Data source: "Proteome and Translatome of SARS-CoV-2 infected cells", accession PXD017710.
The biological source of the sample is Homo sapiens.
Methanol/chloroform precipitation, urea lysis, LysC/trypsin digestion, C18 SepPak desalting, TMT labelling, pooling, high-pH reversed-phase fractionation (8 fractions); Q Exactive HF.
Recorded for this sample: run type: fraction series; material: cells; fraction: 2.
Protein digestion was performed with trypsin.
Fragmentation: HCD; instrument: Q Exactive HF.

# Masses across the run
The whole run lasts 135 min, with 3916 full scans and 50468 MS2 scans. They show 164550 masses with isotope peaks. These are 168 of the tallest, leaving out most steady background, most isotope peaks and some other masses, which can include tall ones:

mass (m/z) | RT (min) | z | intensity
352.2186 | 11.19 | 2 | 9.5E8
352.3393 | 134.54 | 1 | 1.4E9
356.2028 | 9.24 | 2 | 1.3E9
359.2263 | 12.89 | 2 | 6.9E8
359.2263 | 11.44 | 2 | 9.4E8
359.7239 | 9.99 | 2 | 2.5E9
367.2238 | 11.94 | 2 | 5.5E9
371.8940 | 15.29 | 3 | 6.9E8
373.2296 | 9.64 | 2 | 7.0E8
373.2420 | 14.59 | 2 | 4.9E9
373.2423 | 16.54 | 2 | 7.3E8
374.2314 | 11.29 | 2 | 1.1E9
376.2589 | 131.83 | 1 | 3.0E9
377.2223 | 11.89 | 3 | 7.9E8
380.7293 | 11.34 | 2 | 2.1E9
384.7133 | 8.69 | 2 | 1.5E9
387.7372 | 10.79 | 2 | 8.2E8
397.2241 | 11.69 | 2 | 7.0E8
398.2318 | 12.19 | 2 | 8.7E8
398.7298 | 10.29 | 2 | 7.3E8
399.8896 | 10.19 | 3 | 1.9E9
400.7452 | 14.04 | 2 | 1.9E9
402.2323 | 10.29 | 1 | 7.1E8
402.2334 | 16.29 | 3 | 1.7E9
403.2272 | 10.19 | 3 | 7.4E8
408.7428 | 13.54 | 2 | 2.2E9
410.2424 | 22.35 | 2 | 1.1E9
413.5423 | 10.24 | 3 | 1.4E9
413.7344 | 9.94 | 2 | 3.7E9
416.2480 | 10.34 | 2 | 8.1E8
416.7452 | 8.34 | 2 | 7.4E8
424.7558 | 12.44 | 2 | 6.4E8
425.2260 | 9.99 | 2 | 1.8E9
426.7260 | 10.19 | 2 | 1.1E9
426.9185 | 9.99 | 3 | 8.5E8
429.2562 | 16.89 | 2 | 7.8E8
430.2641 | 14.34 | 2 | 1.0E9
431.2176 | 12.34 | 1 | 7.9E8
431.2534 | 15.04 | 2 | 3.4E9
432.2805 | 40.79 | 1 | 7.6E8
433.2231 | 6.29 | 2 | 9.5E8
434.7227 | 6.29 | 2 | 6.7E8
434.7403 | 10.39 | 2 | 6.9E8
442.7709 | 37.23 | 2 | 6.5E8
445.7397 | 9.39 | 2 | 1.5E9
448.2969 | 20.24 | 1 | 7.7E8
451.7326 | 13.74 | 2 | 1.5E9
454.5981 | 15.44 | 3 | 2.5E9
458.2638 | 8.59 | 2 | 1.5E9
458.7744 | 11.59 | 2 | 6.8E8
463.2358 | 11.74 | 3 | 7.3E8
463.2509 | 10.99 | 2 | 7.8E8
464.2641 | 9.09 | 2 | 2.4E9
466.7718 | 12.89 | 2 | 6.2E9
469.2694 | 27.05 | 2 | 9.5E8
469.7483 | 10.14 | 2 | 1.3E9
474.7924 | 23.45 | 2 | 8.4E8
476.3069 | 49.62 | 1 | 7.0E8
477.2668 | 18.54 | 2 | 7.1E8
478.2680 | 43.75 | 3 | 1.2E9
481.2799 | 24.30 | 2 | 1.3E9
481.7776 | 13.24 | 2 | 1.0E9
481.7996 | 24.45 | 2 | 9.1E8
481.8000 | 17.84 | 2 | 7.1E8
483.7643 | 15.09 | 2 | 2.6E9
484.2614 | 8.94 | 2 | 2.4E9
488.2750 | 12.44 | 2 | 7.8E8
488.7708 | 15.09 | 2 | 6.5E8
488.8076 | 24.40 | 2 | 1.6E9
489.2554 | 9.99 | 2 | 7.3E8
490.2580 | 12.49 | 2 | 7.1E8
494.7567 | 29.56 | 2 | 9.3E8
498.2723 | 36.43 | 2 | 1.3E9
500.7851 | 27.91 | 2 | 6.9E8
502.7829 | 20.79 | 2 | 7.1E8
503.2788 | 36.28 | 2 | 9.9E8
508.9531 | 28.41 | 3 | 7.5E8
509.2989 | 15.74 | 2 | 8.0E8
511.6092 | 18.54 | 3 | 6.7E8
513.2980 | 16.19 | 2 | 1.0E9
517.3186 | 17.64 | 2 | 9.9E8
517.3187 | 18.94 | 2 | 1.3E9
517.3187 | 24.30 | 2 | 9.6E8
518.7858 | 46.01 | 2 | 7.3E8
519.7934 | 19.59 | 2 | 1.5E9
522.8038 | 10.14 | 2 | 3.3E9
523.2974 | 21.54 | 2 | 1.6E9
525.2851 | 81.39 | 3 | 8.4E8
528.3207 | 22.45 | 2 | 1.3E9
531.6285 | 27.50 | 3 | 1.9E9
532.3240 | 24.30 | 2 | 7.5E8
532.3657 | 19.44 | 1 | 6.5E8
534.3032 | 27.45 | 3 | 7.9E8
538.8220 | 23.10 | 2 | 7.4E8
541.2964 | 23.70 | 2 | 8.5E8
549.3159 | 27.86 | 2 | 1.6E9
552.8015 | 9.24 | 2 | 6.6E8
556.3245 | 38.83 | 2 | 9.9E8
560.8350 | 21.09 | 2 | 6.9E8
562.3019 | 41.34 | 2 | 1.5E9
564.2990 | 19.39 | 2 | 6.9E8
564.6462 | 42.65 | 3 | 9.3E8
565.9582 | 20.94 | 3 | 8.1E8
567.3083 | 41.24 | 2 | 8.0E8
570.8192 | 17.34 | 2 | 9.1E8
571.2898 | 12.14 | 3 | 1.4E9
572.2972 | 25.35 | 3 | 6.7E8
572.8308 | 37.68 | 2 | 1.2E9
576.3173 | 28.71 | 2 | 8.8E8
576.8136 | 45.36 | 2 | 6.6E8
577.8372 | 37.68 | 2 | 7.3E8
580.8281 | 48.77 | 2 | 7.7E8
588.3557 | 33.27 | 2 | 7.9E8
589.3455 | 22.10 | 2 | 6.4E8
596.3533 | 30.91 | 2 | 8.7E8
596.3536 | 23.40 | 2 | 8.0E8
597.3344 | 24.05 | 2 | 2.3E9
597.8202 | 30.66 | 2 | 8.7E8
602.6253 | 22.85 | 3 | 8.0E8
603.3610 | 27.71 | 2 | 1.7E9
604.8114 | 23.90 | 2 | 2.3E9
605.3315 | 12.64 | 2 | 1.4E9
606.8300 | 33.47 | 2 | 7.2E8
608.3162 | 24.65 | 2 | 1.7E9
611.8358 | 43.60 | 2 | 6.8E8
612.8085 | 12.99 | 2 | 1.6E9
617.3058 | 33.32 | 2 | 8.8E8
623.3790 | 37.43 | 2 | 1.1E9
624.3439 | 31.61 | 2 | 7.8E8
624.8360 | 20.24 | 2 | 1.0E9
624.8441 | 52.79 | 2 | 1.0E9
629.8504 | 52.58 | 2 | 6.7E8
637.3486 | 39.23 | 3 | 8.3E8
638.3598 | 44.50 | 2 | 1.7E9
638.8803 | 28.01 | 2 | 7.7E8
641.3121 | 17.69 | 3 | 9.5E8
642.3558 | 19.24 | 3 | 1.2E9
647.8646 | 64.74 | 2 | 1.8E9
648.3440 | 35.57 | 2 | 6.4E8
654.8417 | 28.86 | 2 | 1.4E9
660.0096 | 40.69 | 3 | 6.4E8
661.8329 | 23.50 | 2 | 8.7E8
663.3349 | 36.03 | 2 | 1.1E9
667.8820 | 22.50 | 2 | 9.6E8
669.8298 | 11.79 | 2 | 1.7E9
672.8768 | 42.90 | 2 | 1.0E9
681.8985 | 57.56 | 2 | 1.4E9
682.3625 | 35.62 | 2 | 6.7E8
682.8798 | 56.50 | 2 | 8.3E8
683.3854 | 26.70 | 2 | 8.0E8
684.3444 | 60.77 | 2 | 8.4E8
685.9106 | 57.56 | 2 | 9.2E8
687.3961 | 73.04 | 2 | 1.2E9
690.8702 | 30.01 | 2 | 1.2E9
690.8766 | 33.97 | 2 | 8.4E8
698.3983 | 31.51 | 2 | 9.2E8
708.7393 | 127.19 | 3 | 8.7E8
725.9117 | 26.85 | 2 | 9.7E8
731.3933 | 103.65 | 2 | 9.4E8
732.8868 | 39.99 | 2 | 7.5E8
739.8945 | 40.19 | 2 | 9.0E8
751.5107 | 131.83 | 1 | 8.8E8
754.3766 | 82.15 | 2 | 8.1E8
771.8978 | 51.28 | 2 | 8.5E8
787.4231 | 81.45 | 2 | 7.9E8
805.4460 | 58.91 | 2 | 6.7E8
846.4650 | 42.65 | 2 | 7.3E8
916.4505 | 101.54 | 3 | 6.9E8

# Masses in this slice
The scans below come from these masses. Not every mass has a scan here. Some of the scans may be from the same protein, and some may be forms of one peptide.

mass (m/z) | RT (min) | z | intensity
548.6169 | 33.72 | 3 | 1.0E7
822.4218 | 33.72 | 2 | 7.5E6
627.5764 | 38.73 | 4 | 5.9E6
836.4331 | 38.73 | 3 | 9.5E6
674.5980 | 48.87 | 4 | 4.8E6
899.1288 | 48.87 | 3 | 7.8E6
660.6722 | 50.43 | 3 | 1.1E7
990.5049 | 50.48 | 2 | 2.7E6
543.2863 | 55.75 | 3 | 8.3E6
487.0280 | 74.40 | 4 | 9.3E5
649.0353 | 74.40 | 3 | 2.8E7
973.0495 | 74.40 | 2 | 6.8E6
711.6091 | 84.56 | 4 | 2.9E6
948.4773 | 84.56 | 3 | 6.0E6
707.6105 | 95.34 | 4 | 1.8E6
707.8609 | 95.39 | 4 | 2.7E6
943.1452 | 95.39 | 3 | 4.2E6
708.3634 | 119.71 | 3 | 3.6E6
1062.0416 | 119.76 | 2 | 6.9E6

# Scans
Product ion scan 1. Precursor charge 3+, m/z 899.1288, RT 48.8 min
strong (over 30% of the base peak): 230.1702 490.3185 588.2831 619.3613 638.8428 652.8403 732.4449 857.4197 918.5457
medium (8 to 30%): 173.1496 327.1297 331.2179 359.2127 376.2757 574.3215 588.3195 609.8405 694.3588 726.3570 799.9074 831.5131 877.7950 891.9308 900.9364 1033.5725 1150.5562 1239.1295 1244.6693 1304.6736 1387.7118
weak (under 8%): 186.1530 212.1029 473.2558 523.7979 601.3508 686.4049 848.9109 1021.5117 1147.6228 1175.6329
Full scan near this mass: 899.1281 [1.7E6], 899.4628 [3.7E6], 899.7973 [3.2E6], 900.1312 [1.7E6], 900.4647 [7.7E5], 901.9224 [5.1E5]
Assigned peaks: 212.1029 internal PN, 230.1702 tag ion, 327.1297 internal PND, 331.2179 a1, 359.2127 b1, 376.2757 y1, 473.2558 b2, 490.3185 y2, 523.7979 b5^2, 588.2831 b3, 588.3195 b6^2, 601.3508 y3-H2O, 619.3613 y3, 652.8403 b7^2, 726.3570 b8^2, 732.4449 y4, 831.5131 y5, 877.7950 p-CH4SO^3, 918.5457 y6, 1033.5725 y7, 1147.6228 y8, 1175.6329 b6, 1244.6693 y9, 1304.6736 b7, 1387.7118 b8-CH4SO
Possible peptides:
1) (+229.16)-ENDK(+229.16)TEEM(+15.99)PNDSVLENK(+229.16) (prob. 0.99)
Protein: Nuclear autoantigenic sperm protein (NASP, P49321)

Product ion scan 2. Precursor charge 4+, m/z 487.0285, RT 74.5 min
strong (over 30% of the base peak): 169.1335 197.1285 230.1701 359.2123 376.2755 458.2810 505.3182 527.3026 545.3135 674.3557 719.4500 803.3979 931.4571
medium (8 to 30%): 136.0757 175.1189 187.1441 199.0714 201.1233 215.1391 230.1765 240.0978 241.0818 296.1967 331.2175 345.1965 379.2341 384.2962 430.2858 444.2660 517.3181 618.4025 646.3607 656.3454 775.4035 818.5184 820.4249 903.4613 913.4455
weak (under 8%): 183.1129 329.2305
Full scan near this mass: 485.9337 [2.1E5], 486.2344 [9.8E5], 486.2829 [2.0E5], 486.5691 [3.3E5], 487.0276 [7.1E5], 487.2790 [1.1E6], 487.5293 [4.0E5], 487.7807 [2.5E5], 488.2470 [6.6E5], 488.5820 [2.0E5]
Assigned peaks: 169.1335 internal PV-CO, 183.1129 internal VT-H2O, 187.1441 internal TL-CO, 197.1285 internal PV, 201.1233 internal VT, 215.1391 internal TL, 230.1701 tag ion, 296.1967 internal PVV, 331.2175 a1, 359.2123 b1, 376.2755 y1, 430.2858 a2, 458.2810 b2, 505.3182 y2, 517.3181 a3, 527.3026 b3-H2O, 545.3135 b3, 618.4025 y3, 646.3607 a4, 656.3454 b4-H2O, 674.3557 b4, 719.4500 y4, 775.4035 a5, 803.3979 b5, 818.5184 y5, 903.4613 a6, 913.4455 b6-H2O, 931.4571 b6
Possible peptides:
1) (+229.16)-EVSEEQPVVTLEK(+229.16) (prob. 0.99)
Protein: Nuclear autoantigenic sperm protein (NASP, P49321)

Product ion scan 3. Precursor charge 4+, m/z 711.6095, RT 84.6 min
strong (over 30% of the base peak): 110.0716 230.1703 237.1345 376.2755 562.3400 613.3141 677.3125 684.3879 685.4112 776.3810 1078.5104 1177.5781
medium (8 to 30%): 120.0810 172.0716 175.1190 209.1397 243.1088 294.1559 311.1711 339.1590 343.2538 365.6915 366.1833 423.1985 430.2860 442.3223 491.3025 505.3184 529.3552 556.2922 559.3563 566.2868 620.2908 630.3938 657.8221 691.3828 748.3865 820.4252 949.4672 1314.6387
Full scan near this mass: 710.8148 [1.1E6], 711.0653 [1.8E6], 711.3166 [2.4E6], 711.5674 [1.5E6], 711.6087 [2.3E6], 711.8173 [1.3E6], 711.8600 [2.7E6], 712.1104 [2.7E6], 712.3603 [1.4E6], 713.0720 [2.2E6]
Assigned peaks: 110.0716 immonium H, 172.0716 internal NG, 209.1397 internal VH-CO, 230.1703 tag ion, 237.1345 internal VH, 243.1088 internal GNA, 294.1559 internal GVH, 376.2755 y1, 423.1985 internal EGVH, 505.3184 y2, 556.2922 b3-CH4SO, 562.3400 y3, 613.3141 b4-CH4SO, 620.2908 b3, 657.8221 y9^2, 677.3125 b4, 691.3828 y4, 748.3865 a5, 776.3810 b5, 820.4252 y5, 949.4672 y6, 1078.5104 y7, 1177.5781 y8, 1314.6387 y9
Possible peptides:
1) (+229.16)-M(+15.99)ENGVLGNALEGVHVEEEEGEK(+229.16) (prob. 0.99)
Protein: Nuclear autoantigenic sperm protein (NASP, P49321)

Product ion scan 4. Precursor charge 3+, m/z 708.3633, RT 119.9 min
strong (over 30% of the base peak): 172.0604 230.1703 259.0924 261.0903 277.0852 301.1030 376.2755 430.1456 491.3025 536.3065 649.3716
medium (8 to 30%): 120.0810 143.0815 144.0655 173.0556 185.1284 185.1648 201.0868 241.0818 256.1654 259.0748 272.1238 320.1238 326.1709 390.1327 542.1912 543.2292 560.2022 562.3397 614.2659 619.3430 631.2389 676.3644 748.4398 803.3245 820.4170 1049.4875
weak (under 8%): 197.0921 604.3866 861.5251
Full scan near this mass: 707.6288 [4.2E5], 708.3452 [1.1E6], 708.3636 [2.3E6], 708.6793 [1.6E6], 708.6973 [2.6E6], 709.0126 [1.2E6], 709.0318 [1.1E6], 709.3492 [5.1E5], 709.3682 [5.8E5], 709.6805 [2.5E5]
Assigned peaks: 197.0921 b2-CH4SO, 230.1703 tag ion, 261.0903 b2, 272.1238 internal AAE, 376.2755 y1, 390.1327 b3, 491.3025 y2, 560.2022 b5-H2O, 562.3397 y3, 631.2389 b6-H2O, 649.3716 y4, 748.4398 y5, 803.3245 b8-H2O, 861.5251 y6
Possible peptides:
1) (+42.01)-AM(+15.99)ESTATAAVAAELVSADK(+229.16) (prob. 0.90)
Protein: Nuclear autoantigenic sperm protein (NASP, P49321)

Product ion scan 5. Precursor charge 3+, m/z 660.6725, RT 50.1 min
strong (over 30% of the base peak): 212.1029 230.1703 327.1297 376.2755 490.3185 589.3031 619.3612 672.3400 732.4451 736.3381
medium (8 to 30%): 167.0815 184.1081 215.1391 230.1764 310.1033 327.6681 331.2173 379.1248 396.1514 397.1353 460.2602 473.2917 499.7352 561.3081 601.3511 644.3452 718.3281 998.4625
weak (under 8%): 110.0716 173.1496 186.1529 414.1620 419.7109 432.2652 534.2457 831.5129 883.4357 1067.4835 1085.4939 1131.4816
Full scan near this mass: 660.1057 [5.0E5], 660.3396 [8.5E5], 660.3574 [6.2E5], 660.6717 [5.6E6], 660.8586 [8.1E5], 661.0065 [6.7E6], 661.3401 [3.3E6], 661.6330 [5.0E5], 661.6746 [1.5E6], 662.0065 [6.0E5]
Against scan 1, the neutral mass is about 715.37 Da lighter. The peaks in common include that scan's y1, y2, y3, y4 and y5. Shifted by that mass: scan 1's b6 to 460.2602 (b2 here), b7 to 589.3031 (b3 here).
Assigned peaks: 184.1081 internal PN-CO, 212.1029 internal PN, 230.1703 tag ion, 327.1297 internal PND, 331.2173 b1, 376.2755 y1, 414.1620 internal PNDS, 432.2652 a2, 460.2602 b2, 473.2917 y2-NH3, 490.3185 y2, 561.3081 a3, 589.3031 b3, 601.3511 y3-H2O, 619.3612 y3, 672.3400 b4-CH4SO, 718.3281 b4-H2O, 732.4451 y4, 736.3381 b4, 831.5129 y5, 883.4357 b6-CH4SO, 998.4625 b7-CH4SO, 1085.4939 b8-CH4SO, 1131.4816 b8-H2O
Possible peptides:
1) (+229.16)-TEEM(+15.99)PNDSVLENK(+229.16) (prob. 0.99)
Protein: Nuclear autoantigenic sperm protein (NASP, P49321)

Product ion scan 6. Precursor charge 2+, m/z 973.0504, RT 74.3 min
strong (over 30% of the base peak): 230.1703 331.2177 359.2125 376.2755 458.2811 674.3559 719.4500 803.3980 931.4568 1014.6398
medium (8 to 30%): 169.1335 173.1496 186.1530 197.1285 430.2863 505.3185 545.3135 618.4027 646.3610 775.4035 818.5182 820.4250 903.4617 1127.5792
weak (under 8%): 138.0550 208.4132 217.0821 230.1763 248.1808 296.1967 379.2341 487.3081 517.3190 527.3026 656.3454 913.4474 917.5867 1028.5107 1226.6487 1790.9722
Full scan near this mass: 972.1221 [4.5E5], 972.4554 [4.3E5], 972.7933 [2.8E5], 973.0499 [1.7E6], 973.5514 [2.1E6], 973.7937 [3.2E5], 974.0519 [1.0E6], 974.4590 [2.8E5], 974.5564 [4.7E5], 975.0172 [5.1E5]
Same neutral mass as scan 2, at another charge and at about the same time. Recurring here: scan 2's b4, b5, b6, y1, y2, y3, y4 and y5.
Assigned peaks: 169.1335 internal PV-CO, 197.1285 internal PV, 217.0821 internal SE, 230.1703 tag ion, 296.1967 internal PVV, 331.2177 a1, 359.2125 b1, 376.2755 y1, 430.2863 a2, 458.2811 b2, 487.3081 y2-H2O, 505.3185 y2, 517.3190 a3, 527.3026 b3-H2O, 545.3135 b3, 618.4027 y3, 646.3610 a4, 656.3454 b4-H2O, 674.3559 b4, 719.4500 y4, 775.4035 a5, 803.3980 b5, 818.5182 y5, 903.4617 a6, 913.4474 b6-H2O, 917.5867 y6, 931.4568 b6, 1014.6398 y7, 1028.5107 b7, 1127.5792 b8, 1226.6487 b9
Possible peptides:
1) (+229.16)-EVSEEQPVVTLEK(+229.16) (prob. 0.99)
Protein: Nuclear autoantigenic sperm protein (NASP, P49321)

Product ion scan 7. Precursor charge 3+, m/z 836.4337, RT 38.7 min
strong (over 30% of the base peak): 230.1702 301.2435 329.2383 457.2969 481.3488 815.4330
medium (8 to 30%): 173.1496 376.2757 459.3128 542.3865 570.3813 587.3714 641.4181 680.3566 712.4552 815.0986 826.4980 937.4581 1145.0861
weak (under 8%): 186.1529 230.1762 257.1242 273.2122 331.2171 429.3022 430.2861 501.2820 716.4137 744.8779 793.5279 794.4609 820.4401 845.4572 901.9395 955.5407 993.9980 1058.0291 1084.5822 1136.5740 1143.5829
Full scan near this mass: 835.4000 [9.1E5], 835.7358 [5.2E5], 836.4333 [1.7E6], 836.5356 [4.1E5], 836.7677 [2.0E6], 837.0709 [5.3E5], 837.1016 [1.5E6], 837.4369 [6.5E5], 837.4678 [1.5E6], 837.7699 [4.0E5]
Assigned peaks: 230.1702 tag ion, 257.1242 internal AAN, 301.2435 a1, 329.2383 b1, 376.2757 y1, 429.3022 a2, 457.2969 b2, 459.3128 y2-CH4SO, 542.3865 a3, 570.3813 b3, 587.3714 y3-CH4SO, 641.4181 b4, 712.4552 b5, 716.4137 y4-CH4SO, 815.0986 p-CH4SO^3, 815.4330 p-CH4SO^3 iso1, 826.4980 b6, 845.4572 y5-CH4SO, 955.5407 b7, 1084.5822 b8
Possible peptides:
1) (+229.16)-VQIAANEETQEREEQM(+15.99)K(+229.16) (prob. 0.99)
Protein: Nuclear autoantigenic sperm protein (NASP, P49321)

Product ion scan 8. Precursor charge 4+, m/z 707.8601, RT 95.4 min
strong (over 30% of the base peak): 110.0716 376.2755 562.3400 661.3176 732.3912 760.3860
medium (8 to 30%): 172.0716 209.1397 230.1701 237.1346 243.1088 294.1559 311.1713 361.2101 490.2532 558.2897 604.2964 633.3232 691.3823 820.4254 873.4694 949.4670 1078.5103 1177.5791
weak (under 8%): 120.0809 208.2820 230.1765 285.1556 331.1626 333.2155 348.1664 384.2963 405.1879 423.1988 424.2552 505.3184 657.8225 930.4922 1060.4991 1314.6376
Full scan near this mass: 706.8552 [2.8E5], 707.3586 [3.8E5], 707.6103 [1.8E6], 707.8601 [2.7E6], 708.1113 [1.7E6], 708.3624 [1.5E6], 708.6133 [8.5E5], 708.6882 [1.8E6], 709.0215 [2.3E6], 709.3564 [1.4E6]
Assigned peaks: 110.0716 immonium H, 172.0716 internal NG, 209.1397 internal VH-CO, 230.1701 tag ion, 237.1346 internal VH, 243.1088 internal GNA, 285.1556 internal LGN, 294.1559 internal GVH, 333.2155 a1, 361.2101 b1, 376.2755 y1, 423.1988 internal EGVH, 490.2532 b2, 505.3184 y2, 562.3400 y3, 604.2964 b3, 633.3232 a4, 657.8225 y9^2, 661.3176 b4, 691.3823 y4, 732.3912 a5, 760.3860 b5, 820.4254 y5, 873.4694 b6, 930.4922 b7, 949.4670 y6, 1060.4991 y7-H2O, 1078.5103 y7, 1177.5791 y8, 1314.6376 y9
Possible peptides:
1) (+229.16)-MENGVLGNALEGVHVEEEEGEK(+229.16) selected as M+1 (prob. 0.98)
Protein: Nuclear autoantigenic sperm protein (NASP, P49321)

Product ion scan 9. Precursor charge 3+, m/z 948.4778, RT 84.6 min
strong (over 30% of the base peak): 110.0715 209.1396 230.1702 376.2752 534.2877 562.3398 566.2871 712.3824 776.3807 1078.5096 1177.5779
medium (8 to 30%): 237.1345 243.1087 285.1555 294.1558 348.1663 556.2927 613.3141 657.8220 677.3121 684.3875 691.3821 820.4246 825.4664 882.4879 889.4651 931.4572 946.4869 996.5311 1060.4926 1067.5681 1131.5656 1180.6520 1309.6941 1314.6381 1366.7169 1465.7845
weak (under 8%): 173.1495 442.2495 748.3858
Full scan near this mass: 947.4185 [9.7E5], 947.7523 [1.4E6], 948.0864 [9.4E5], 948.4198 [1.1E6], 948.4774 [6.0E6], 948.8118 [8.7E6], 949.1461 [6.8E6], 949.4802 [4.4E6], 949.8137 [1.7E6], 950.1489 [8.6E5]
The same neutral mass as scan 3, at another charge and at about the same time. The peaks in common include scan 3's y1, y3, y4, y5, y7, y8, y9 and y9^2.
Assigned peaks: 110.0715 immonium H, 209.1396 internal VH-CO, 230.1702 tag ion, 237.1345 internal VH, 243.1087 internal GNA, 285.1555 internal LGN, 294.1558 internal GVH, 376.2752 y1, 442.2495 b2-CH4SO, 556.2927 b3-CH4SO, 562.3398 y3, 613.3141 b4-CH4SO, 657.8220 y9^2, 677.3121 b4, 691.3821 y4, 712.3824 b5-CH4SO, 748.3858 a5, 776.3807 b5, 820.4246 y5, 825.4664 b6-CH4SO, 882.4879 b7-CH4SO, 889.4651 b6, 931.4572 y6-H2O, 946.4869 b7, 996.5311 b8-CH4SO, 1060.4926 y7-H2O, 1067.5681 b9-CH4SO, 1078.5096 y7, 1131.5656 b9, 1177.5779 y8, 1180.6520 b10-CH4SO, 1309.6941 b11-CH4SO, 1314.6381 y9, 1366.7169 b12-CH4SO, 1465.7845 b13-CH4SO
Possible peptides:
1) (+229.16)-M(+15.99)ENGVLGNALEGVHVEEEEGEK(+229.16) (prob. 0.99)
Protein: Nuclear autoantigenic sperm protein (NASP, P49321)

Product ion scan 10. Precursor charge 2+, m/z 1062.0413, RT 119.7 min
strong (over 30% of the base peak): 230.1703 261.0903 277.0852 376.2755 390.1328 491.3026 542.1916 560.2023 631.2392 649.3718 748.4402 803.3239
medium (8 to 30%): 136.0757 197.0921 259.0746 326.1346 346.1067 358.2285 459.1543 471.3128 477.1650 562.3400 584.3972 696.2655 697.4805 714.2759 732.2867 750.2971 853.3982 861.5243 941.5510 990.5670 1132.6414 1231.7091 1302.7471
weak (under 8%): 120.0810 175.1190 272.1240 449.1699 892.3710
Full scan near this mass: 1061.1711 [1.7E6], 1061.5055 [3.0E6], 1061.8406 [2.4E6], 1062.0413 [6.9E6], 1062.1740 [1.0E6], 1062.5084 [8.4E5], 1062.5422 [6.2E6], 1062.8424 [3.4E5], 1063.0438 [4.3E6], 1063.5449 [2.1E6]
Same neutral mass as scan 4, in a different charge state and at about the same time. The peaks in common include scan 4's b2, b3, y1, y2, y3, y4, y5 and y6.
Assigned peaks: 197.0921 b2-CH4SO, 230.1703 tag ion, 259.0746 internal M(+15.99)E-H2O, 261.0903 b2, 272.1240 internal AAE, 277.0852 internal M(+15.99)E, 326.1346 b3-CH4SO, 376.2755 y1, 390.1328 b3, 449.1699 a4, 459.1543 b4-H2O, 477.1650 b4, 491.3026 y2, 560.2023 b5-H2O, 562.3400 y3, 631.2392 b6-H2O, 649.3718 y4, 732.2867 b7-H2O, 748.4402 y5, 750.2971 b7, 803.3239 b8-H2O, 861.5243 y6, 892.3710 b9, 990.5670 y7, 1132.6414 y9, 1231.7091 y10, 1302.7471 y11
Possible peptides:
1) (+42.01)-AM(+15.99)ESTATAAVAAELVSADK(+229.16) (prob. 0.99)
Protein: Nuclear autoantigenic sperm protein (NASP, P49321)

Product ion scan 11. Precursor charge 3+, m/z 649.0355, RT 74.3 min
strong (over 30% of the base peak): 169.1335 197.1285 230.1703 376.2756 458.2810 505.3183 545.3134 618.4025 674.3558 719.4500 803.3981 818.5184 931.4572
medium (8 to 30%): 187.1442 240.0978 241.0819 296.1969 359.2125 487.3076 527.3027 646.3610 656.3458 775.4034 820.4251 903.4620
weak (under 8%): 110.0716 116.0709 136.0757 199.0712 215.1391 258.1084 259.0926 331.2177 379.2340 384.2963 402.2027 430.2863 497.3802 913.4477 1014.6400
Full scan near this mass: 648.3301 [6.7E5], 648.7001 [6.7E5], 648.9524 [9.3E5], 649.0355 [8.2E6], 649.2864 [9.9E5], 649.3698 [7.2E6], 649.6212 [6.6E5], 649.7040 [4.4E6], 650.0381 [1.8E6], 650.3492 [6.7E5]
Same neutral mass as scan 2, at another charge and at about the same time. Recurring here: scan 2's b4, b5, b6, y1, y2, y3, y4 and y5.
Assigned peaks: 169.1335 internal PV-CO, 187.1442 internal TL-CO, 197.1285 internal PV, 215.1391 internal TL, 230.1703 tag ion, 240.0978 internal EQ-H2O, 241.0819 internal EE-H2O, 258.1084 internal EQ, 259.0926 internal EE, 296.1969 internal PVV, 331.2177 a1, 359.2125 b1, 376.2756 y1, 430.2863 a2, 458.2810 b2, 487.3076 y2-H2O, 505.3183 y2, 527.3027 b3-H2O, 545.3134 b3, 618.4025 y3, 646.3610 a4, 656.3458 b4-H2O, 674.3558 b4, 719.4500 y4, 775.4034 a5, 803.3981 b5, 818.5184 y5, 903.4620 a6, 913.4477 b6-H2O, 931.4572 b6, 1014.6400 y7
Possible peptides:
1) (+229.16)-EVSEEQPVVTLEK(+229.16) (prob. 0.99)
Protein: Nuclear autoantigenic sperm protein (NASP, P49321)

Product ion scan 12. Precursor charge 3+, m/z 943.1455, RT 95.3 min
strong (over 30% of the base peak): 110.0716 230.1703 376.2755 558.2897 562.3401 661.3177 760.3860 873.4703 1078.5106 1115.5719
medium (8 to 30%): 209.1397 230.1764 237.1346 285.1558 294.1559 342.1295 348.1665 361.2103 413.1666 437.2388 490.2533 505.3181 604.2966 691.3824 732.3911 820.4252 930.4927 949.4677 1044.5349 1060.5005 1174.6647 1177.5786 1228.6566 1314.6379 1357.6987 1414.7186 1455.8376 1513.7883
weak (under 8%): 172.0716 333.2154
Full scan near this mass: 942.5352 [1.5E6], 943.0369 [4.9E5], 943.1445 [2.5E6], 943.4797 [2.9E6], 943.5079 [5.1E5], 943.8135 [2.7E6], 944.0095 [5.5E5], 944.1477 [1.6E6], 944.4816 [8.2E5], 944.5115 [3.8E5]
Against scan 3, the neutral mass is about 15.99 Da lighter. The peaks in common include that scan's y2, y3, y4, y5, y6, y7, y8 and y9. Shifted by that mass: scan 3's b3 to 604.2966, b4 to 661.3177, b5 to 760.3860.
Assigned peaks: 110.0716 immonium H, 172.0716 internal NG, 209.1397 internal VH-CO, 230.1703 tag ion, 237.1346 internal VH, 285.1558 internal LGN, 294.1559 internal GVH, 333.2154 a1, 361.2103 b1, 376.2755 y1, 490.2533 b2, 505.3181 y2, 562.3401 y3, 604.2966 b3, 661.3177 b4, 691.3824 y4, 732.3911 a5, 760.3860 b5, 820.4252 y5, 873.4703 b6, 930.4927 b7, 949.4677 y6, 1044.5349 b8, 1060.5005 y7-H2O, 1078.5106 y7, 1115.5719 b9, 1177.5786 y8, 1228.6566 b10, 1314.6379 y9, 1357.6987 b11, 1414.7186 b12, 1513.7883 b13
Possible peptides:
1) (+229.16)-MENGVLGNALEGVHVEEEEGEK(+229.16) (prob. 0.99)
Protein: Nuclear autoantigenic sperm protein (NASP, P49321)

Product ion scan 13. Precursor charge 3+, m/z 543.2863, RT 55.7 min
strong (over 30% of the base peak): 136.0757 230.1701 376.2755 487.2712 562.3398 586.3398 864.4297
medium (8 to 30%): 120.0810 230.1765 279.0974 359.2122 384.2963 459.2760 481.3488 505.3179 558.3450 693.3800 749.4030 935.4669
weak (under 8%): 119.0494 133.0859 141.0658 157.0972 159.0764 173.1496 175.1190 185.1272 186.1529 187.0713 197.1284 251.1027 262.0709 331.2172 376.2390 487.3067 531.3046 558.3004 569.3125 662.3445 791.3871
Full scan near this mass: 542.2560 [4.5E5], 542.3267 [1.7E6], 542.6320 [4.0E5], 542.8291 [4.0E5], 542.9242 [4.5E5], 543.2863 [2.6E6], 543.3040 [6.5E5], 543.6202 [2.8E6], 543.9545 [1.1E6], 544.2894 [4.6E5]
Assigned peaks: 136.0757 immonium Y, 159.0764 internal DA-CO, 187.0713 internal DA, 230.1701 tag ion, 251.1027 internal YD-CO, 279.0974 internal YD, 331.2172 a1, 359.2122 b1, 376.2755 y1, 459.2760 a2, 487.2712 b2, 487.3067 y2-H2O, 505.3179 y2, 558.3450 a3, 562.3398 y3, 569.3125 b3-NH3, 586.3398 b3, 693.3800 y4, 749.4030 b4, 864.4297 b5, 935.4669 b6
Possible peptides:
1) (+229.16)-EQVYDAMGEK(+229.16) (prob. 0.99)
Protein: Nuclear autoantigenic sperm protein (NASP, P49321)

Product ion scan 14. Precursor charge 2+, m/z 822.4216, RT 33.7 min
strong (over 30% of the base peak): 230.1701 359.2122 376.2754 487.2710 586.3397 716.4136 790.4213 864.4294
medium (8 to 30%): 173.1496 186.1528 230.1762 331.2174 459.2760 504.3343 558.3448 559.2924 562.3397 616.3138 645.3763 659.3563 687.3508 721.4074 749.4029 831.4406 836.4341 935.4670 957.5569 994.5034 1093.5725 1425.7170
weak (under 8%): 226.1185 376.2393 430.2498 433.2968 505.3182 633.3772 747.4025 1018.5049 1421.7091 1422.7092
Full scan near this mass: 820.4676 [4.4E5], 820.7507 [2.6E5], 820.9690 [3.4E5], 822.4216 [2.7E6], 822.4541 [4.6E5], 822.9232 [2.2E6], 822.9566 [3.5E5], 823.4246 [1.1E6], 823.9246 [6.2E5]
Against scan 13, the neutral mass is about 15.99 Da heavier. The peaks in common include that scan's b2, b3, b4, b5, b6, y1, y2 and y3.
Assigned peaks: 230.1701 tag ion, 331.2174 a1, 359.2122 b1, 376.2754 y1, 459.2760 a2, 487.2710 b2, 505.3182 y2, 558.3448 a3, 562.3397 y3, 586.3397 b3, 645.3763 y4-CH4SO, 716.4136 y5-CH4SO, 721.4074 a4, 749.4029 b4, 790.4213 p-CH4SO^2, 831.4406 y6-CH4SO, 836.4341 a5, 864.4294 b5, 935.4670 b6, 994.5034 y7-CH4SO, 1018.5049 b7-CH4SO, 1093.5725 y8-CH4SO
Possible peptides:
1) (+229.16)-EQVYDAM(+15.99)GEK(+229.16) (prob. 0.99)
Protein: Nuclear autoantigenic sperm protein (NASP, P49321)

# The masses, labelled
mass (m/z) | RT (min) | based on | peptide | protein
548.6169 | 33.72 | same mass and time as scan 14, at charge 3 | (+229.16)-EQVYDAM(+15.99)GEK(+229.16) | NASP
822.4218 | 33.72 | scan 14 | (+229.16)-EQVYDAM(+15.99)GEK(+229.16) | NASP
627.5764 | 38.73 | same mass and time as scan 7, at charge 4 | (+229.16)-VQIAANEETQEREEQM(+15.99)K(+229.16) | NASP
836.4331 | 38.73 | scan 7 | (+229.16)-VQIAANEETQEREEQM(+15.99)K(+229.16) | NASP
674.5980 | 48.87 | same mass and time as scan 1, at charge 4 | (+229.16)-ENDK(+229.16)TEEM(+15.99)PNDSVLENK(+229.16) | NASP
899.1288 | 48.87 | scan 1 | (+229.16)-ENDK(+229.16)TEEM(+15.99)PNDSVLENK(+229.16) | NASP
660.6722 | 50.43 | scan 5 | (+229.16)-TEEM(+15.99)PNDSVLENK(+229.16) | NASP
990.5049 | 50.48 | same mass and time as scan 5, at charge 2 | (+229.16)-TEEM(+15.99)PNDSVLENK(+229.16) | NASP
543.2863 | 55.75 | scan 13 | (+229.16)-EQVYDAMGEK(+229.16) | NASP
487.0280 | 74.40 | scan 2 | (+229.16)-EVSEEQPVVTLEK(+229.16) | NASP
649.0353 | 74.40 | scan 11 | (+229.16)-EVSEEQPVVTLEK(+229.16) | NASP
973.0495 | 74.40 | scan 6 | (+229.16)-EVSEEQPVVTLEK(+229.16) | NASP
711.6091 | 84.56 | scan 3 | (+229.16)-M(+15.99)ENGVLGNALEGVHVEEEEGEK(+229.16) | NASP
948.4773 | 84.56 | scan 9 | (+229.16)-M(+15.99)ENGVLGNALEGVHVEEEEGEK(+229.16) | NASP
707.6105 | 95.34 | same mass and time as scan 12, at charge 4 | (+229.16)-MENGVLGNALEGVHVEEEEGEK(+229.16) | NASP
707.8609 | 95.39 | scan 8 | (+229.16)-MENGVLGNALEGVHVEEEEGEK(+229.16) selected as M+1 | NASP
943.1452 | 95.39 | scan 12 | (+229.16)-MENGVLGNALEGVHVEEEEGEK(+229.16) | NASP
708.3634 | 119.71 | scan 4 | (+42.01)-AM(+15.99)ESTATAAVAAELVSADK(+229.16) | NASP
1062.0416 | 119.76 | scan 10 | (+42.01)-AM(+15.99)ESTATAAVAAELVSADK(+229.16) | NASP

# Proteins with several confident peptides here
- Scans 1, 2, 3, 4, 5, 6, 7, 8, 9, 10, 11, 12, 13 and 14: 7 peptides of Nuclear autoantigenic sperm protein (NASP, P49321). These scans cover residues 2-20, 101-122, 145-154, 276-288, 456-472 and 486-502 of its 788 residues.